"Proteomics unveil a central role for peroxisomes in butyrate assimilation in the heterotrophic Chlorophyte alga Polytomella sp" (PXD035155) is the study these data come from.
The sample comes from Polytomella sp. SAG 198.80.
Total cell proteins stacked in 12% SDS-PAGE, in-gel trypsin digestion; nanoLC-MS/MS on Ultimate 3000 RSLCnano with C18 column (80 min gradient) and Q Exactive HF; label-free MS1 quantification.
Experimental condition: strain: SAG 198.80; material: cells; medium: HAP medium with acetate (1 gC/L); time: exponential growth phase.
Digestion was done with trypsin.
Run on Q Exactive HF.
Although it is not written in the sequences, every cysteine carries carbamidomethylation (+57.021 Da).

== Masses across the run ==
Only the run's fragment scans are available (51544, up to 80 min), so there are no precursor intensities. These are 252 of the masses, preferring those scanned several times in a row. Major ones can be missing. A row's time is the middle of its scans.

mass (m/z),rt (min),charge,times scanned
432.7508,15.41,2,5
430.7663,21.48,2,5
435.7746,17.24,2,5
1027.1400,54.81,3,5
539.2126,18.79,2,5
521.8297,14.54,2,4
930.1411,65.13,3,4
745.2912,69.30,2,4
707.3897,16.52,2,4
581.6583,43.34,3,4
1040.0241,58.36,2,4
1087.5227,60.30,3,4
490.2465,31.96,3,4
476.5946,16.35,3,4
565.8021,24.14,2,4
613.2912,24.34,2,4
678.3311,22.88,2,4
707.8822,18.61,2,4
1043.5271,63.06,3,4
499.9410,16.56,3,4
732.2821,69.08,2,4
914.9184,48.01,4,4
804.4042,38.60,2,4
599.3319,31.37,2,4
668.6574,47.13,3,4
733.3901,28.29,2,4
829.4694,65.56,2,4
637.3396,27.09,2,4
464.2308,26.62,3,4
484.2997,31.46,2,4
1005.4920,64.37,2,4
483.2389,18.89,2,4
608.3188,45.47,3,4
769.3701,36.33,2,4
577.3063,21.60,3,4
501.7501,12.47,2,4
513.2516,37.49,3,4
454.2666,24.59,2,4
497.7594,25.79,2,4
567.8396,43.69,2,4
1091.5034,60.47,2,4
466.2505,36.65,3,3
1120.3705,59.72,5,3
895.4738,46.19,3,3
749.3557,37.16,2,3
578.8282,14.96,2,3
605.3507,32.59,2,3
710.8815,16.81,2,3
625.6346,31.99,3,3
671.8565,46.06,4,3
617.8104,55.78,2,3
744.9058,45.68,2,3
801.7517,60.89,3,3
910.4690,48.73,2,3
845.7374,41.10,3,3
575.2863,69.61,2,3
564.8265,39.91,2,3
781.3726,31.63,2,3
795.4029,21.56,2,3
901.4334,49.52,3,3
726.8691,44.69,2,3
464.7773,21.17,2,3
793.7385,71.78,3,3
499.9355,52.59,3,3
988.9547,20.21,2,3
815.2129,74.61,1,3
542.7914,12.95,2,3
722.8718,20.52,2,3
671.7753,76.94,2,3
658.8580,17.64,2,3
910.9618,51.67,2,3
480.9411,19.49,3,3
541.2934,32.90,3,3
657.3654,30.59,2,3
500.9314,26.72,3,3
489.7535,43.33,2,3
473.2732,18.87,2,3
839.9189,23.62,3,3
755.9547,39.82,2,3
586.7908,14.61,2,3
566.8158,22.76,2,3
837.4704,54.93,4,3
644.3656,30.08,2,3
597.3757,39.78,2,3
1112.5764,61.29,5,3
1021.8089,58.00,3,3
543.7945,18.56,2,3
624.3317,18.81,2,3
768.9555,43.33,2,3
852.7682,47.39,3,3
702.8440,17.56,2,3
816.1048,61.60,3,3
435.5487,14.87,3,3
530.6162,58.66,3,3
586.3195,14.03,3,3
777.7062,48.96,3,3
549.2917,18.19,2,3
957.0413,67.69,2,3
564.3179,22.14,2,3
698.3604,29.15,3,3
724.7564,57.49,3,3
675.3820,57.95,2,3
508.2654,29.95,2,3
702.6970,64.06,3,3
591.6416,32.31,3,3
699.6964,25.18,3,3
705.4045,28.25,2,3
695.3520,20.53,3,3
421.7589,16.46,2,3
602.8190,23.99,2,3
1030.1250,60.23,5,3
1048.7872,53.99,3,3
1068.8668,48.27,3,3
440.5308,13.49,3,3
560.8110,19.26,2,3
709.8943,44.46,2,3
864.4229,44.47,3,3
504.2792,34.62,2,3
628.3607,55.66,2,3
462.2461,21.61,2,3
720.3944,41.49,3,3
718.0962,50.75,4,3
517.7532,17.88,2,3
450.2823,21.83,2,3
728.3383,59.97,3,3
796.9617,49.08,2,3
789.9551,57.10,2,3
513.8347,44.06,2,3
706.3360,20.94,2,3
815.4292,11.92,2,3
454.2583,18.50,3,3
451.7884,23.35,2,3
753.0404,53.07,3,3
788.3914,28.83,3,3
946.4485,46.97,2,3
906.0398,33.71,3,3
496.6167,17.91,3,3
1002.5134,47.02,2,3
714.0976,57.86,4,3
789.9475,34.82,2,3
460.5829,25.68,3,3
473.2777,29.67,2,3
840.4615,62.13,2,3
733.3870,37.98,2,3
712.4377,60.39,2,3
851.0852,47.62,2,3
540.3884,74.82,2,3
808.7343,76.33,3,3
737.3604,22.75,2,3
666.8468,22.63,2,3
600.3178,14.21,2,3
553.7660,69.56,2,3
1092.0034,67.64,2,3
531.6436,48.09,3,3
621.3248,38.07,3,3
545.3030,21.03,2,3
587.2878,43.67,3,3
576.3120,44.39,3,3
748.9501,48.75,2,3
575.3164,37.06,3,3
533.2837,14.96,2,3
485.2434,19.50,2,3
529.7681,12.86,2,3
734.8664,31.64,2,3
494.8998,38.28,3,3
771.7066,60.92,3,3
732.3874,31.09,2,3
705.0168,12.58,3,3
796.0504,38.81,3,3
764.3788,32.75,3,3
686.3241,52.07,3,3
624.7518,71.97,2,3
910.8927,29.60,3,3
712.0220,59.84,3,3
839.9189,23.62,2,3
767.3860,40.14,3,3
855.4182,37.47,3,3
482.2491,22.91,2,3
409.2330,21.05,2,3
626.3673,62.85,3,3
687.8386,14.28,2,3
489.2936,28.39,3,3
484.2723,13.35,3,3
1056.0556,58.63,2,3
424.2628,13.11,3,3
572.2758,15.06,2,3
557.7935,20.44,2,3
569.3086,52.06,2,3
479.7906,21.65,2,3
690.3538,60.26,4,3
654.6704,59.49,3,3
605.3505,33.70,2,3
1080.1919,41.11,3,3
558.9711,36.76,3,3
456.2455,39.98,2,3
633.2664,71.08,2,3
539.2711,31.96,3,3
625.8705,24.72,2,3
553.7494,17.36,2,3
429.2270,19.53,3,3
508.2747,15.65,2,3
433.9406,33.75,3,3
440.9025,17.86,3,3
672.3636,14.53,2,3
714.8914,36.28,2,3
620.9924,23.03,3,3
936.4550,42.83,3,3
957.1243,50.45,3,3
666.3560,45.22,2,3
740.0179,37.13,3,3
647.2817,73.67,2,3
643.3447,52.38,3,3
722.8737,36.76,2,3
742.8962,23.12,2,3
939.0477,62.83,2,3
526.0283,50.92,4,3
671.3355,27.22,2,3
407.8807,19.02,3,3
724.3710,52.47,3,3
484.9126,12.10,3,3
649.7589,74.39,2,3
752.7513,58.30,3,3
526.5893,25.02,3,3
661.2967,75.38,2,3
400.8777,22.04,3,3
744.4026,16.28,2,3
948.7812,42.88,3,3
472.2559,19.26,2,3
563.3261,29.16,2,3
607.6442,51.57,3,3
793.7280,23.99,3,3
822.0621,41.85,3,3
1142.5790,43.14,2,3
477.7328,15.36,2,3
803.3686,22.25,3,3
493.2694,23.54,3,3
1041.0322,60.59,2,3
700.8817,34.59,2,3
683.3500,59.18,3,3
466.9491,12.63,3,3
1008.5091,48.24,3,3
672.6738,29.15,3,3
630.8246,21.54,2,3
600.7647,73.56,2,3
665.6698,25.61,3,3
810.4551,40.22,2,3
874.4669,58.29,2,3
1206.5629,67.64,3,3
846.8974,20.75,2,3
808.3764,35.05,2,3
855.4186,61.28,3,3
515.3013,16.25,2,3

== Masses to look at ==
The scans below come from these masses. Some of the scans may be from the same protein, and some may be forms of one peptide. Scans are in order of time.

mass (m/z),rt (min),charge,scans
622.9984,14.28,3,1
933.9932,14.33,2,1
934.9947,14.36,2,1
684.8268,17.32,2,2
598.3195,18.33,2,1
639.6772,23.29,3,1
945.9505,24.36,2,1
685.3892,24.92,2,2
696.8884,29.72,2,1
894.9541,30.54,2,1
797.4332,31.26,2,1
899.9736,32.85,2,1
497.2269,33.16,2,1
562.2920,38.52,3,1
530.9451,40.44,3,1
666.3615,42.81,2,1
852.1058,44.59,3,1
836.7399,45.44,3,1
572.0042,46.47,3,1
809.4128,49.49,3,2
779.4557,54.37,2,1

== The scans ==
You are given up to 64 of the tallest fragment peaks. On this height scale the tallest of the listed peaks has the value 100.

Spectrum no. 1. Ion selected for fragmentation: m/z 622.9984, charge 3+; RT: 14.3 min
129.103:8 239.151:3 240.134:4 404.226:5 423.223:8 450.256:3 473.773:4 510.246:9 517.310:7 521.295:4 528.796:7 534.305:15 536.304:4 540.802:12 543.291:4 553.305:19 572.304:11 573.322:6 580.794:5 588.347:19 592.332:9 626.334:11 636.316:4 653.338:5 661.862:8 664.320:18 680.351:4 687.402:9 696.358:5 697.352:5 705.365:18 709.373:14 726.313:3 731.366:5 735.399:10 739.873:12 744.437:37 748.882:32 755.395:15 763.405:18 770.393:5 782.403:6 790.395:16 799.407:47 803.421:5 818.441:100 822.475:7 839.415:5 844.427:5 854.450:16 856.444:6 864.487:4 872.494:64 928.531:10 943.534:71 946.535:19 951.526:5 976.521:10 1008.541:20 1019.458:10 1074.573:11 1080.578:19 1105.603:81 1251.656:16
Putative peptide: GVITSSAGNHAQGVALSAAR
Estimated confidence: 0.99
Peak assignments: a2 at 129.103, y4 at 404.226, y5 at 517.310, y11^2 at 540.802, y6 at 588.347, y13^2 at 626.334, y14-NH3^2 at 653.338, y15-H2O^2 at 696.358, y15^2 at 705.365, y16-H2O^2 at 739.873, y8 at 744.437, y16^2 at 748.882, y17-H2O^2 at 790.395, y17^2 at 799.407, y9 at 872.494, y10 at 943.534, y13 at 1251.656

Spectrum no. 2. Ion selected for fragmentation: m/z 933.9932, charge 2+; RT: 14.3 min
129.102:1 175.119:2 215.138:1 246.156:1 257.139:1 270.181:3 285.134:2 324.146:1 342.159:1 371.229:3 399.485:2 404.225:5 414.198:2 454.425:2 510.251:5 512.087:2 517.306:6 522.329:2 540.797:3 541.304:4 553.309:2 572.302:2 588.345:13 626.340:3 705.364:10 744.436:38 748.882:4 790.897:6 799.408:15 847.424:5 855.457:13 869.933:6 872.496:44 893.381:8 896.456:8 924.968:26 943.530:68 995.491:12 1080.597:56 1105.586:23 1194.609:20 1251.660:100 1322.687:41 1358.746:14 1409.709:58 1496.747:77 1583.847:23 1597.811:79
Same neutral mass as scan 1, at another charge and at about the same time. Recurring here: that scan's y9, y10, y11^2, y13, y13^2, y15^2, y16^2 and y17^2.
Putative peptide: GVITSSAGNHAQGVALSAAR
Estimated confidence: 0.99
Peak assignments: a2 at 129.102, y1 at 175.119, int(IT) at 215.138, y2 at 246.156, b3 at 270.181, b4 at 371.229, y4 at 404.225, y5 at 517.306, y11^2 at 540.797, y11^2+i at 541.304, y6 at 588.345, y13^2 at 626.340, y15^2 at 705.364, y8 at 744.436, y16^2 at 748.882, y17-NH3^2 at 790.897, y17^2 at 799.408, y18-NH3^2 at 847.424, y9-NH3 at 855.457, y9 at 872.496, y10 at 943.530, b11 at 995.491, y11 at 1080.597, y13 at 1251.660, y14 at 1322.687, y15 at 1409.709, y16 at 1496.747, y17 at 1597.811

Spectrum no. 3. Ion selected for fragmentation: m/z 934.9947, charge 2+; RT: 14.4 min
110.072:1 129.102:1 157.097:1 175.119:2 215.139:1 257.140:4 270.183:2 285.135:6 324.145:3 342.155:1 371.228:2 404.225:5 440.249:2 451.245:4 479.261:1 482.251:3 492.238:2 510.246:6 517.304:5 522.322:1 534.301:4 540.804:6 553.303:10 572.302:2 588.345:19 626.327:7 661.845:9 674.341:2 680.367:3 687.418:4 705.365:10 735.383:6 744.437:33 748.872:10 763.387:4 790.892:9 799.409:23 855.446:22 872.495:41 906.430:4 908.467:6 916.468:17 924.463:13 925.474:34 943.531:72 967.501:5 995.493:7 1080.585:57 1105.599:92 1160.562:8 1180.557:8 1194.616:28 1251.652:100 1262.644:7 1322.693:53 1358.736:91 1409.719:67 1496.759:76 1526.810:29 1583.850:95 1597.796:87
Putative peptide: GVITSSAGNHAQGVALSAAR as its M+2 isotope
Estimated confidence: 0.99
Peak assignments: Imm-H at 110.072, a2 at 129.102, b2 at 157.097, y1 at 175.119, int(IT) at 215.139, b3 at 270.183, b4 at 371.228, y4 at 404.225, b5-H2O at 440.249, y5 at 517.304, y11^2 at 540.804, y6 at 588.345, y13^2 at 626.327, y14^2 at 661.845, y7 at 687.418, y15^2 at 705.365, y8 at 744.437, y16^2 at 748.872, y17-NH3^2 at 790.892, y17^2 at 799.409, y9 at 872.495, b10-H2O at 906.430, b10 at 924.463, precursor-NH3^2 at 925.474, y10 at 943.531, a11 at 967.501, b11 at 995.493, y11 at 1080.585, b13 at 1180.557, y12 at 1194.616, y13 at 1251.652, y14 at 1322.693, y15 at 1409.719, y16 at 1496.759, y17 at 1597.796

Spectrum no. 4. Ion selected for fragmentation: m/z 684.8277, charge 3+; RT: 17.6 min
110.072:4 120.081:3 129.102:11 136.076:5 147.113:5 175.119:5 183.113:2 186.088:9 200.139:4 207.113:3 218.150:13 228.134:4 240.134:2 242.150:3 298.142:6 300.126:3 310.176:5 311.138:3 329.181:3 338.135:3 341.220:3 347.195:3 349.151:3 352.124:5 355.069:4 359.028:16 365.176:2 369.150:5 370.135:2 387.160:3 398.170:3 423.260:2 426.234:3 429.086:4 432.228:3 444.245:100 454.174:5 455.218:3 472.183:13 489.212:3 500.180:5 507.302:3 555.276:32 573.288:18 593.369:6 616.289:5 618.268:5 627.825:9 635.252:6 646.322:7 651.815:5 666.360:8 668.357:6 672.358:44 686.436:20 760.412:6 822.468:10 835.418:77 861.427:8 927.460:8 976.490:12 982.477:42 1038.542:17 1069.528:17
Putative peptide: not identified
A peptide near this m/z would explain some peaks: ANNSFYVEPEAK (2+), giving y1 at 147.113, b2 at 186.088, y2 at 218.150, y3 at 347.195, b4 at 387.160, y4 at 444.245, y5 at 573.288, y6 at 672.358, y7 at 835.418

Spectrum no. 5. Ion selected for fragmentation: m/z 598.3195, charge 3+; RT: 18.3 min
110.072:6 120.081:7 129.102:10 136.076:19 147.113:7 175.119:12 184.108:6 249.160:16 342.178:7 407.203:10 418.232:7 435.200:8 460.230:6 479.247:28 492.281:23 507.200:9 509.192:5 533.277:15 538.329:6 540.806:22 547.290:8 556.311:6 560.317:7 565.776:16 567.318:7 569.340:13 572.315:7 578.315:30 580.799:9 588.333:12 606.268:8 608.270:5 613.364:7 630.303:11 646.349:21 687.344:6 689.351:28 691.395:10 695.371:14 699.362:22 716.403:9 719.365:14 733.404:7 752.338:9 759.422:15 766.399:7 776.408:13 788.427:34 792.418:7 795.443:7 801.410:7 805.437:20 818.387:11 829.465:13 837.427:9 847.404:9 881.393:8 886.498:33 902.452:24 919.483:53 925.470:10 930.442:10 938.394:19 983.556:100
Putative peptide: none found

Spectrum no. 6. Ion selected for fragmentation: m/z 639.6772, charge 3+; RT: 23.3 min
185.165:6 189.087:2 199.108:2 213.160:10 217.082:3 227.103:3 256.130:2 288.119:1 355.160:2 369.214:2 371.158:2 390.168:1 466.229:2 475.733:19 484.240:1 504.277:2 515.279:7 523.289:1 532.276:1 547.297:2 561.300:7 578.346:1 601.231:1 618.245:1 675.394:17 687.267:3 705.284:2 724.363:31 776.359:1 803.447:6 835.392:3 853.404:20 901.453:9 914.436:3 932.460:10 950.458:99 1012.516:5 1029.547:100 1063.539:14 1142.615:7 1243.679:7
Putative peptide: SEATLATTIPEQPGAFRK
Estimated confidence: 0.90
Peak assignments: a2 at 189.087, b2 at 217.082, b3 at 288.119, int(PEQ) at 355.160, b4-H2O at 371.158, b5-H2O at 484.240, y9^2 at 515.279, y5 at 578.346, y6 at 675.394, y7 at 803.447, y9-NH3 at 1012.516, y9 at 1029.547, y11 at 1243.679
Probably co-isolated: VLLPEYGGNSVK (2+), giving b2 at 213.160, y5 at 504.277, y6 at 561.300, y7 at 724.363, y8 at 853.404, y9 at 950.458, y10 at 1063.539

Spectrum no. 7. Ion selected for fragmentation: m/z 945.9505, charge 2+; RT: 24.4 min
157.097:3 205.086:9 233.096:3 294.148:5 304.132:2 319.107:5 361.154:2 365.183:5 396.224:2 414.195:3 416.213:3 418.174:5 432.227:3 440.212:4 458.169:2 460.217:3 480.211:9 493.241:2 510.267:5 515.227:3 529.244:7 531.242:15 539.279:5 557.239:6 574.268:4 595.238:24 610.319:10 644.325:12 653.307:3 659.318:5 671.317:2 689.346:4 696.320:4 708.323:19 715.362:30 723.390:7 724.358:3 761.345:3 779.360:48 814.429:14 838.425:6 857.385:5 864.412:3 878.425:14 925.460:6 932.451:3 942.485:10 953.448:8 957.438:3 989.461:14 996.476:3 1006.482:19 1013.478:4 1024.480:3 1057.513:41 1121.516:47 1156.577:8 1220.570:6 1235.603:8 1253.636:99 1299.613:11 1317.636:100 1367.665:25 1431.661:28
Putative peptide: not identified

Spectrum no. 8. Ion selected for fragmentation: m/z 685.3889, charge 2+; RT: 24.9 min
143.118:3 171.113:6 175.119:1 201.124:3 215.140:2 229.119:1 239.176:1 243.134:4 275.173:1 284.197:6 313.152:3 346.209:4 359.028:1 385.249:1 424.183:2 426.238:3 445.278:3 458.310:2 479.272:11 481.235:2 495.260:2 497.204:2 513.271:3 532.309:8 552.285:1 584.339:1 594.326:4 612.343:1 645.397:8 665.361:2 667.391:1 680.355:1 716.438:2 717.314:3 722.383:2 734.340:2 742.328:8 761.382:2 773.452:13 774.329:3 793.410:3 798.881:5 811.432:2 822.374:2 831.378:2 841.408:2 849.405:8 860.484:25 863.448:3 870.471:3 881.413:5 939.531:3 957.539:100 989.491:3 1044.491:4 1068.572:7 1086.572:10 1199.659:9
Putative peptide: AVLEPSGALSVAGAK
Estimated confidence: 0.99
Peak assignments: a2 at 143.118, b2 at 171.113, y2-NH3 at 201.124, int(LE-CO) at 215.140, int(LE) at 243.134, y3 at 275.173, b3 at 284.197, int(PSGA) at 313.152, y4 at 346.209, int(PSGAL) at 426.238, y5 at 445.278, y11^2 at 479.272, int(PSGALS) at 513.271, y6 at 532.309, y7 at 645.397, y9 at 773.452, y10 at 860.484, y11-H2O at 939.531, y11 at 957.539, y12-H2O at 1068.572, y12 at 1086.572, y13 at 1199.659

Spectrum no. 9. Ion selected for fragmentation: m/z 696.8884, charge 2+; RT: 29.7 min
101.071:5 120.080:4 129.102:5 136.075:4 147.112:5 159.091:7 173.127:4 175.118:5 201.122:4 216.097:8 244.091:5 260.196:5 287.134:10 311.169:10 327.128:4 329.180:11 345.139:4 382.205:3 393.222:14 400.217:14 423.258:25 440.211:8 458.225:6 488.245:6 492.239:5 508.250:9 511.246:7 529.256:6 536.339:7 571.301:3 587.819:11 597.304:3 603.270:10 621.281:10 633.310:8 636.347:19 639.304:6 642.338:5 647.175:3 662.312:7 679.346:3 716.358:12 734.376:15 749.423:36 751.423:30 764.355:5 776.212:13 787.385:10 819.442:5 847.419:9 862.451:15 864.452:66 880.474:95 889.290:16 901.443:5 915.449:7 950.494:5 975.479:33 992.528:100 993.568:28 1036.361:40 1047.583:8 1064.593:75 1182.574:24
Putative peptide: LSQAIENTIYLK
Estimated confidence: 0.99
Peak assignments: Imm-Q at 101.071, y1-H2O at 129.102, Imm-Y at 136.075, y1 at 147.112, a2 at 173.127, b2 at 201.122, y2 at 260.196, int(SQA) at 287.134, b3-H2O at 311.169, int(ENT-H2O) at 327.128, b3 at 329.180, int(ENT) at 345.139, b4-H2O at 382.205, b4 at 400.217, y3 at 423.258, int(IENT) at 458.225, int(NTIY) at 492.239, y4 at 536.339, y10-H2O^2 at 587.819, b6 at 642.338, y7 at 880.474, y9 at 1064.593

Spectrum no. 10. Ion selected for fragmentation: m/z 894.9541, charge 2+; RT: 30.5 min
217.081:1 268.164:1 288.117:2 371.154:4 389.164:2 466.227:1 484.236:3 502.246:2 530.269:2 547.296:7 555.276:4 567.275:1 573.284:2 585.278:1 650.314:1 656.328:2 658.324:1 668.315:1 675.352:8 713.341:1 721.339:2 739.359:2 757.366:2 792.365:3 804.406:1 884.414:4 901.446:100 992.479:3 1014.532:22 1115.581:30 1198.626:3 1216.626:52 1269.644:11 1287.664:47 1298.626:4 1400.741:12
Relative to scan 6, the neutral mass is about 128.12 Da lighter. Recurring here: scan 6's b2 and b3. Moved by the same mass: scan 6's y9 to 901.446 (y8 here), y11 to 1115.581 (y10 here).
Putative peptide: SEATLATTIPEQPGAFR
Estimated confidence: 0.99
Peak assignments: b2 at 217.081, b3 at 288.117, b4-H2O at 371.154, b4 at 389.164, b5-H2O at 484.236, b5 at 502.246, y5-NH3 at 530.269, y5 at 547.296, b6-H2O at 555.276, b6 at 573.284, y6-NH3 at 658.324, y6 at 675.352, b8-H2O at 757.366, y8-NH3 at 884.414, y8 at 901.446, y9 at 1014.532, y10 at 1115.581, y11 at 1216.626, y12-H2O at 1269.644, y12 at 1287.664, y13 at 1400.741

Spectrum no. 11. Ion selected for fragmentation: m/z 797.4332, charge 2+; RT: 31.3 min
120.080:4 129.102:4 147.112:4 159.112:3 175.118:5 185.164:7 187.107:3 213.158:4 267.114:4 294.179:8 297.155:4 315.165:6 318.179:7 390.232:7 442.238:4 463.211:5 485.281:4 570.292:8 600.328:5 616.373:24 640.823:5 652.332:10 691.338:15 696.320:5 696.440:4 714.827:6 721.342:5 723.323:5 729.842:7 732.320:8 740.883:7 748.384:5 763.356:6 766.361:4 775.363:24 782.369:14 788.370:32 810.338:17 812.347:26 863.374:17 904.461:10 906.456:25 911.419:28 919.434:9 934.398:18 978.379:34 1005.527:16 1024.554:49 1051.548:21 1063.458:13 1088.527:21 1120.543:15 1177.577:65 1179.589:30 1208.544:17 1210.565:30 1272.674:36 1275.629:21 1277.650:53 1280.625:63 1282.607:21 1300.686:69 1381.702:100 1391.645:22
Putative peptide: IVTTQLRPDFEFK
Estimated confidence: 0.90
Peak assignments: Imm-F at 120.080, y1-H2O at 129.102, y1 at 147.112, a2 at 185.164, b2 at 213.158, y2 at 294.179, y4 at 570.292, y10^2 at 640.823, y12^2 at 740.883, y6 at 782.369, y8 at 1051.548, b11 at 1300.686, y11 at 1381.702
Probably co-isolated: SVQAGELVCFDSGVK (2+), giving b2 at 187.107, b3 at 315.165, y4 at 390.232, y8 at 911.419, y11 at 1210.565

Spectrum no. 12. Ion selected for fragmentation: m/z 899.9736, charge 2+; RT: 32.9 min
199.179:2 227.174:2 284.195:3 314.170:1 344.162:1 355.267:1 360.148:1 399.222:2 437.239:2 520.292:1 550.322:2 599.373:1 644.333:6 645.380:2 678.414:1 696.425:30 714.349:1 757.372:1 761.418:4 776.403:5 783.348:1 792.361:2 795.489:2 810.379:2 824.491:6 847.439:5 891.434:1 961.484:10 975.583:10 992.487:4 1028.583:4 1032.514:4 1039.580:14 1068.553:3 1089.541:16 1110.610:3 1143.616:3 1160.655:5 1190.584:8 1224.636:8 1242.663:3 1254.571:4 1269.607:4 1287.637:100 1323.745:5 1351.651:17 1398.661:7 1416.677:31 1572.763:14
Putative peptide: IIGVEPTGANAMAQSLAR
Estimated confidence: 0.99
Peak assignments: a2 at 199.179, b2 at 227.174, b3 at 284.195, int(IGVE) at 399.222, y7 at 776.403, y8 at 847.439, y9 at 961.484, y10 at 1032.514, y11 at 1089.541, y12 at 1190.584, y13 at 1287.637, y14-H2O at 1398.661, y14 at 1416.677, y16 at 1572.763

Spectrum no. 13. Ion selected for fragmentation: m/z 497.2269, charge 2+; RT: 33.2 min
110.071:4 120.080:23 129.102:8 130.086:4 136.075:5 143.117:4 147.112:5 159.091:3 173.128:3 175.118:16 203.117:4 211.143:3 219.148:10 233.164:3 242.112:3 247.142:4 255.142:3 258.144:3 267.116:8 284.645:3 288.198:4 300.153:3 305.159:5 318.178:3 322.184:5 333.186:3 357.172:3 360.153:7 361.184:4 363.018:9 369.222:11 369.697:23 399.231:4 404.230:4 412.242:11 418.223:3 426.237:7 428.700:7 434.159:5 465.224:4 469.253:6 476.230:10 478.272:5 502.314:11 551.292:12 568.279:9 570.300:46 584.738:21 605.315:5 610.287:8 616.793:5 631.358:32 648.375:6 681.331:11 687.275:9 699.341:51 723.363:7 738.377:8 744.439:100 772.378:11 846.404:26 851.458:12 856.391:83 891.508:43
Putative peptide: M[+15.9949]FETFFR
Estimated confidence: 0.99
Peak assignments: Imm-F at 120.080, y1 at 175.118, a2 at 267.116, y2-NH3 at 305.159, y2 at 322.184, b3-CH4SO at 360.153, precursor-CH4SO^2 at 465.224, y3 at 469.253, y4 at 570.300, y5-H2O at 681.331, y5 at 699.341, y6 at 846.404

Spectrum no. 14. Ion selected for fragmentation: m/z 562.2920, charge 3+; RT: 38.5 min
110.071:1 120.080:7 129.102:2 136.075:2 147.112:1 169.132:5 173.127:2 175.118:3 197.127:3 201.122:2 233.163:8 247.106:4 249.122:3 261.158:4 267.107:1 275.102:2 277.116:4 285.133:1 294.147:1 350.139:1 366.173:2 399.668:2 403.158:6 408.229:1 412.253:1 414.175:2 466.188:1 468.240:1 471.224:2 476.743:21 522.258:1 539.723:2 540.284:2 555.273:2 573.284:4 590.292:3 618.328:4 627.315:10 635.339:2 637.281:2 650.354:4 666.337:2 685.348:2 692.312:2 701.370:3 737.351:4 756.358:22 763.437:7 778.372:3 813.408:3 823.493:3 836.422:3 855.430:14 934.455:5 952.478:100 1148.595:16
Putative peptide: FLFEPVPVESHLDR
Estimated confidence: 0.99
Peak assignments: Imm-H at 110.071, Imm-F at 120.080, int(PV-CO) at 169.132, y1 at 175.118, int(PV) at 197.127, a2 at 233.163, int(FE-CO) at 249.122, b2 at 261.158, int(FE) at 277.116, int(HLD) at 366.173, b3 at 408.229, y8^2 at 476.743, y4 at 540.284, y5 at 627.315, y6 at 756.358, y7 at 855.430, y8 at 952.478, y10 at 1148.595

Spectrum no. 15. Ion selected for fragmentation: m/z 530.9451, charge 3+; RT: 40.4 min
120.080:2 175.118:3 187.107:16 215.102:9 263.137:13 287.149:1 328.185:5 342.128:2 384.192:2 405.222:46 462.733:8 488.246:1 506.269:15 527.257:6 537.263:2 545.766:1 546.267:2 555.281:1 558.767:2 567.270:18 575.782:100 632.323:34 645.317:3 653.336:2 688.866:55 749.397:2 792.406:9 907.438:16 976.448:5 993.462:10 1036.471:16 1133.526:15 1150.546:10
Putative peptide: DVLLPEDFRPSFR
Estimated confidence: 0.99
Peak assignments: Imm-F at 120.080, y1 at 175.118, a2 at 187.107, b2 at 215.102, b3 at 328.185, int(PED) at 342.128, y6^2 at 405.222, y7^2 at 462.733, y4 at 506.269, y8^2 at 527.257, y9-NH3^2 at 567.270, y9^2 at 575.782, y10^2 at 632.323, y11^2 at 688.866, y6-NH3 at 792.406, y7-NH3 at 907.438, y8-NH3 at 1036.471, y9-NH3 at 1133.526

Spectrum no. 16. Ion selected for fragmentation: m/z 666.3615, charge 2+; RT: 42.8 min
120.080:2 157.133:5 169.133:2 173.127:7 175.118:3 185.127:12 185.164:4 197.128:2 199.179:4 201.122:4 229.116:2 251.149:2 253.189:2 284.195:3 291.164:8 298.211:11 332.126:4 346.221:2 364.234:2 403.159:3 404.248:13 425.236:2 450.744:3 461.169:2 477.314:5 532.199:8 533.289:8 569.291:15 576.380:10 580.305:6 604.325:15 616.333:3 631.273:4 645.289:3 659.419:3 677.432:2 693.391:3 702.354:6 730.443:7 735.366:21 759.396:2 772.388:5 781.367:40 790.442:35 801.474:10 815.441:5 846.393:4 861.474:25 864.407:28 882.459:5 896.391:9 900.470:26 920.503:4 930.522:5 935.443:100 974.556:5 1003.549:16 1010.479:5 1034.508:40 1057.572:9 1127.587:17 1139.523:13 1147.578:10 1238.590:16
Putative peptide: LALVAEMAEIGSK
Estimated confidence: 0.99
Peak assignments: a2 at 157.133, b2 at 185.127, int(ALV) at 284.195, y3 at 291.164, b3 at 298.211, int(AEM) at 332.126, int(AEMA) at 403.159, y4 at 404.248, int(EMAE) at 461.169, y5 at 533.289, y6 at 604.325, y7 at 735.366, y8-H2O at 846.393, y8 at 864.407, y9 at 935.443, y10 at 1034.508

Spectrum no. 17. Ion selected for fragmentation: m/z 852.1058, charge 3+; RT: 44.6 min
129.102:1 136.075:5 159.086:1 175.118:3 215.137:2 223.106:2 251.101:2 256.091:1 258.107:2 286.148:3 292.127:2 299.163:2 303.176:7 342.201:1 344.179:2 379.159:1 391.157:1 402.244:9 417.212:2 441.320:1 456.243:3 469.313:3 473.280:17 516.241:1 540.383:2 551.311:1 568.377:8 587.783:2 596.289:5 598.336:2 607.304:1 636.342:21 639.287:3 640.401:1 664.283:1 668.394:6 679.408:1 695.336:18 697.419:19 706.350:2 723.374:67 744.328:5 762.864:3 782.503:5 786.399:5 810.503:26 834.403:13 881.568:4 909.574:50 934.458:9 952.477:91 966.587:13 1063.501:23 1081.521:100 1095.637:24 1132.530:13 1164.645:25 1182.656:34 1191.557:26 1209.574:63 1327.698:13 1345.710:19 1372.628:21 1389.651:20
Putative peptide: KLGGIVELVGESYQETQSYAVQR
Estimated confidence: 0.99
Peak assignments: Imm-Y at 136.075, y1 at 175.118, int(SY-CO) at 223.106, int(SY) at 251.101, int(QE) at 258.107, y2-NH3 at 286.148, int(YQ) at 292.127, y2 at 303.176, int(IVE) at 342.201, int(SYQ) at 379.159, y3 at 402.244, y7-H2O^2 at 417.212, b5 at 469.313, y4 at 473.280, a6 at 540.383, b6 at 568.377, y10-H2O^2 at 596.289, y5 at 636.342, b7-H2O at 679.408, b7 at 697.419, y6-NH3 at 706.350, y6 at 723.374, a8 at 782.503, b8 at 810.503, y7-NH3 at 834.403, b9 at 909.574, y8-H2O at 934.458, y8 at 952.477, b10 at 966.587, y9-H2O at 1063.501, y9 at 1081.521, b11 at 1095.637, b12-H2O at 1164.645, b12 at 1182.656, y10-H2O at 1191.557, y10 at 1209.574, y11 at 1372.628

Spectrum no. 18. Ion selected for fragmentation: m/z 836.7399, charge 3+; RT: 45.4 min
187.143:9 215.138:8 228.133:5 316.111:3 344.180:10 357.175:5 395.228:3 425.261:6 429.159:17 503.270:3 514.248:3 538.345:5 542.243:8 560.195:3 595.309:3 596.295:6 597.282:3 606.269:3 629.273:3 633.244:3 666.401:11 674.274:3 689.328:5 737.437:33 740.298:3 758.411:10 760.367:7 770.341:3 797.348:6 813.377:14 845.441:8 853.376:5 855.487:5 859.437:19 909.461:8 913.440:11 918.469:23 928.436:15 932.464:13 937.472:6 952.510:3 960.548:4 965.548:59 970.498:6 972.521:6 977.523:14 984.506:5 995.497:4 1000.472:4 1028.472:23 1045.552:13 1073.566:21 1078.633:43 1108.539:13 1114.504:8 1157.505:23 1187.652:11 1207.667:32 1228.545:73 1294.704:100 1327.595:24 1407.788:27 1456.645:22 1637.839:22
Putative peptide: none found

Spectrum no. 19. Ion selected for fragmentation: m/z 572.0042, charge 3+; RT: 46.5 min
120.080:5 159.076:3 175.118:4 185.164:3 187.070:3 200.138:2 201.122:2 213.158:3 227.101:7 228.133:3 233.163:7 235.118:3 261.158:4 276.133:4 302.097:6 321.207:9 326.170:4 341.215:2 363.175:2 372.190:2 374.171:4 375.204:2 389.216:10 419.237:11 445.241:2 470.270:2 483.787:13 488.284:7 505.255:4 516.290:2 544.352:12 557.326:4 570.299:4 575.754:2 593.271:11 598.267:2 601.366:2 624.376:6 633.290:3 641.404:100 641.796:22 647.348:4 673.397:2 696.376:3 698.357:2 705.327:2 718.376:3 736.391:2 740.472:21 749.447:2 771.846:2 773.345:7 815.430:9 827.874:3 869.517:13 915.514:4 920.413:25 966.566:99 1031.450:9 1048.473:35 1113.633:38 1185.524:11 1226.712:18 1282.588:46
Putative peptide: IFQVIFPEVPGALKR
Estimated confidence: 0.99
Peak assignments: Imm-F at 120.080, y1 at 175.118, int(VI-CO) at 185.164, y3-NH3^2 at 200.138, int(VI) at 213.158, int(PE) at 227.101, int(QV) at 228.133, a2 at 233.163, b2 at 261.158, int(FQ) at 276.133, y6^2 at 321.207, int(PEV) at 326.170, int(QVI) at 341.215, b3-NH3 at 372.190, int(FPE) at 374.171, b3 at 389.216, b4-H2O at 470.270, y9^2 at 483.787, b4 at 488.284, y5 at 544.352, y10^2 at 557.326, b5 at 601.366, y6-NH3 at 624.376, y6 at 641.404, y7 at 740.472, y8 at 869.517, y9 at 966.566, y10 at 1113.633, y11 at 1226.712

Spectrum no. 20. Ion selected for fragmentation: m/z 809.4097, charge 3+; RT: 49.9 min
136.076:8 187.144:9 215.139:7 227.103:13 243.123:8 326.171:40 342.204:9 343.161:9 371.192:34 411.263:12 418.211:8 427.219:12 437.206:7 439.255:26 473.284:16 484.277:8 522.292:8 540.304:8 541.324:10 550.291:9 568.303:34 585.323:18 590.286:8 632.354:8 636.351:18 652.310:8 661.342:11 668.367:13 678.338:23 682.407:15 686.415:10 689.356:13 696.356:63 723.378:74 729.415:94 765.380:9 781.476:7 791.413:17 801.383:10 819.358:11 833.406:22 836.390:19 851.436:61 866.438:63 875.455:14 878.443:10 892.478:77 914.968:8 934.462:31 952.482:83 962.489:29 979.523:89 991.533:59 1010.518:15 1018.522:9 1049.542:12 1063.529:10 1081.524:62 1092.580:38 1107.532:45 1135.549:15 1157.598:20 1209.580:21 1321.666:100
Compared with scan 17, this peptide measures about 128.09 Da lighter. The peaks in common include scan 17's y4, y5, y6, y8, y9 and y10. Shifted by that mass: scan 17's b8 to 682.407 (b7 here), b9 to 781.476 (b8 here).
Putative peptide: LGGIVELVGESYQETQSYAVQR
Estimated confidence: 0.90
Peak assignments: Imm-Y at 136.076, int(IVE) at 342.204, y4 at 473.284, y5 at 636.351, b7 at 682.407, y6 at 723.378, b8 at 781.476, y7 at 851.436, y8-H2O at 934.462, y8 at 952.482, y9 at 1081.524, y10 at 1209.580

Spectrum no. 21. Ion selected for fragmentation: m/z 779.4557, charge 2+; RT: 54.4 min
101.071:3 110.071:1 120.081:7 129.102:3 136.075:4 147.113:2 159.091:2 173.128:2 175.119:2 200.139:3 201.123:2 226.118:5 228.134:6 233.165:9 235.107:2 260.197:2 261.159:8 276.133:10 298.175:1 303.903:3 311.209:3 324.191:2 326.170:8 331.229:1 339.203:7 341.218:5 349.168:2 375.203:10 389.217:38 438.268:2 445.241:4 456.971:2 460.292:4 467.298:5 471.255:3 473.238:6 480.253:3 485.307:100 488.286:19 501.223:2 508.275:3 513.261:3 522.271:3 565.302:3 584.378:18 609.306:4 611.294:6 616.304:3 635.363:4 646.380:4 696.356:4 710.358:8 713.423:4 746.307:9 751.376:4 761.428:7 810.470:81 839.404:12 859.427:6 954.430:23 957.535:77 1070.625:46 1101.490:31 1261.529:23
Against scan 19, this peptide measures about 156.09 Da lighter. Shared peaks include scan 19's b2, b3 and b4. Shifted by that mass: scan 19's y6 to 485.307 (y5 here), y7 to 584.378 (y6 here), y8 to 713.423 (y7 here), y9 to 810.470 (y8 here), y10 to 957.535 (y9 here).
Putative peptide: IFQVIFPEVPGALK
Estimated confidence: 0.99
Peak assignments: Imm-Q at 101.071, Imm-F at 120.081, y1-H2O at 129.102, y1 at 147.113, int(QV-CO) at 200.139, int(PGA) at 226.118, int(QV) at 228.134, a2 at 233.165, y2 at 260.197, b2 at 261.159, int(FQ) at 276.133, int(PEV) at 326.170, y3 at 331.229, int(PGAL) at 339.203, int(QVI) at 341.218, int(FQV) at 375.203, b3 at 389.217, a4 at 460.292, b4-NH3 at 471.255, int(FPEV) at 473.238, y5 at 485.307, b4 at 488.286, y6 at 584.378, y7 at 713.423, y8 at 810.470, y9 at 957.535, y10 at 1070.625

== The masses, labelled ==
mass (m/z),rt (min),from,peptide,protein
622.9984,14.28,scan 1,GVITSSAGNHAQGVALSAAR,Threonine dehydratase (A0A7S0YKJ5)
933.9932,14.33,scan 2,GVITSSAGNHAQGVALSAAR,Threonine dehydratase (A0A7S0YKJ5)
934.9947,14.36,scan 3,GVITSSAGNHAQGVALSAAR as its M+2 isotope,Threonine dehydratase (A0A7S0YKJ5)
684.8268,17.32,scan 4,unknown,-
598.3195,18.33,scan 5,unknown,-
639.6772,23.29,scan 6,SEATLATTIPEQPGAFRK,Threonine dehydratase (A0A7S0YKJ5)
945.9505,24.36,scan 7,unknown,-
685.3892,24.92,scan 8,AVLEPSGALSVAGAK,Threonine dehydratase (A0A7S0YKJ5)
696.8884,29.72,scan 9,LSQAIENTIYLK,Threonine dehydratase (A0A7S0YKJ5)
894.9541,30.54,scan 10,SEATLATTIPEQPGAFR,Threonine dehydratase (A0A7S0YKJ5)
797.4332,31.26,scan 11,IVTTQLRPDFEFK,Threonine dehydratase (A0A7S0YKJ5)
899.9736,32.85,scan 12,IIGVEPTGANAMAQSLAR,Threonine dehydratase (A0A7S0YKJ5)
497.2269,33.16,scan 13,M[+15.9949]FETFFR,Uncharacterized protein (A0A7S0YD35)
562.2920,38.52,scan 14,FLFEPVPVESHLDR,SEC63 domain-containing protein (A0A7S0VCB6)
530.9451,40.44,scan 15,DVLLPEDFRPSFR,Uncharacterized protein (A0A7S0YD35)
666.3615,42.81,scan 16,LALVAEMAEIGSK,Threonine dehydratase (A0A7S0YKJ5)
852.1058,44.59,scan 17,KLGGIVELVGESYQETQSYAVQR,Threonine dehydratase (A0A7S0YKJ5)
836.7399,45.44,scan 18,unknown,-
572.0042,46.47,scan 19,IFQVIFPEVPGALKR,Threonine dehydratase (A0A7S0YKJ5)
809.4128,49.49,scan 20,LGGIVELVGESYQETQSYAVQR,Threonine dehydratase (A0A7S0YKJ5)
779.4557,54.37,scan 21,IFQVIFPEVPGALK,Threonine dehydratase (A0A7S0YKJ5)

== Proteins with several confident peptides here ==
- Scans 1, 2, 3, 6, 8, 9, 10, 11, 12, 16, 17, 19, 20 and 21: 12 peptides of Threonine dehydratase (PPAR00522_LOCUS15171, A0A7S0YKJ5, Polytomella parva). These scans cover residues 134-145, 175-194, 217-239, 306-323, 380-394, 421-451, 540-554 and 596-608 of its 622 residues.
- Scans 13 and 15: 2 peptides of Uncharacterized protein (PPAR00522_LOCUS296, A0A7S0YD35, Polytomella parva). These scans cover residues 180-199 of its 487 residues.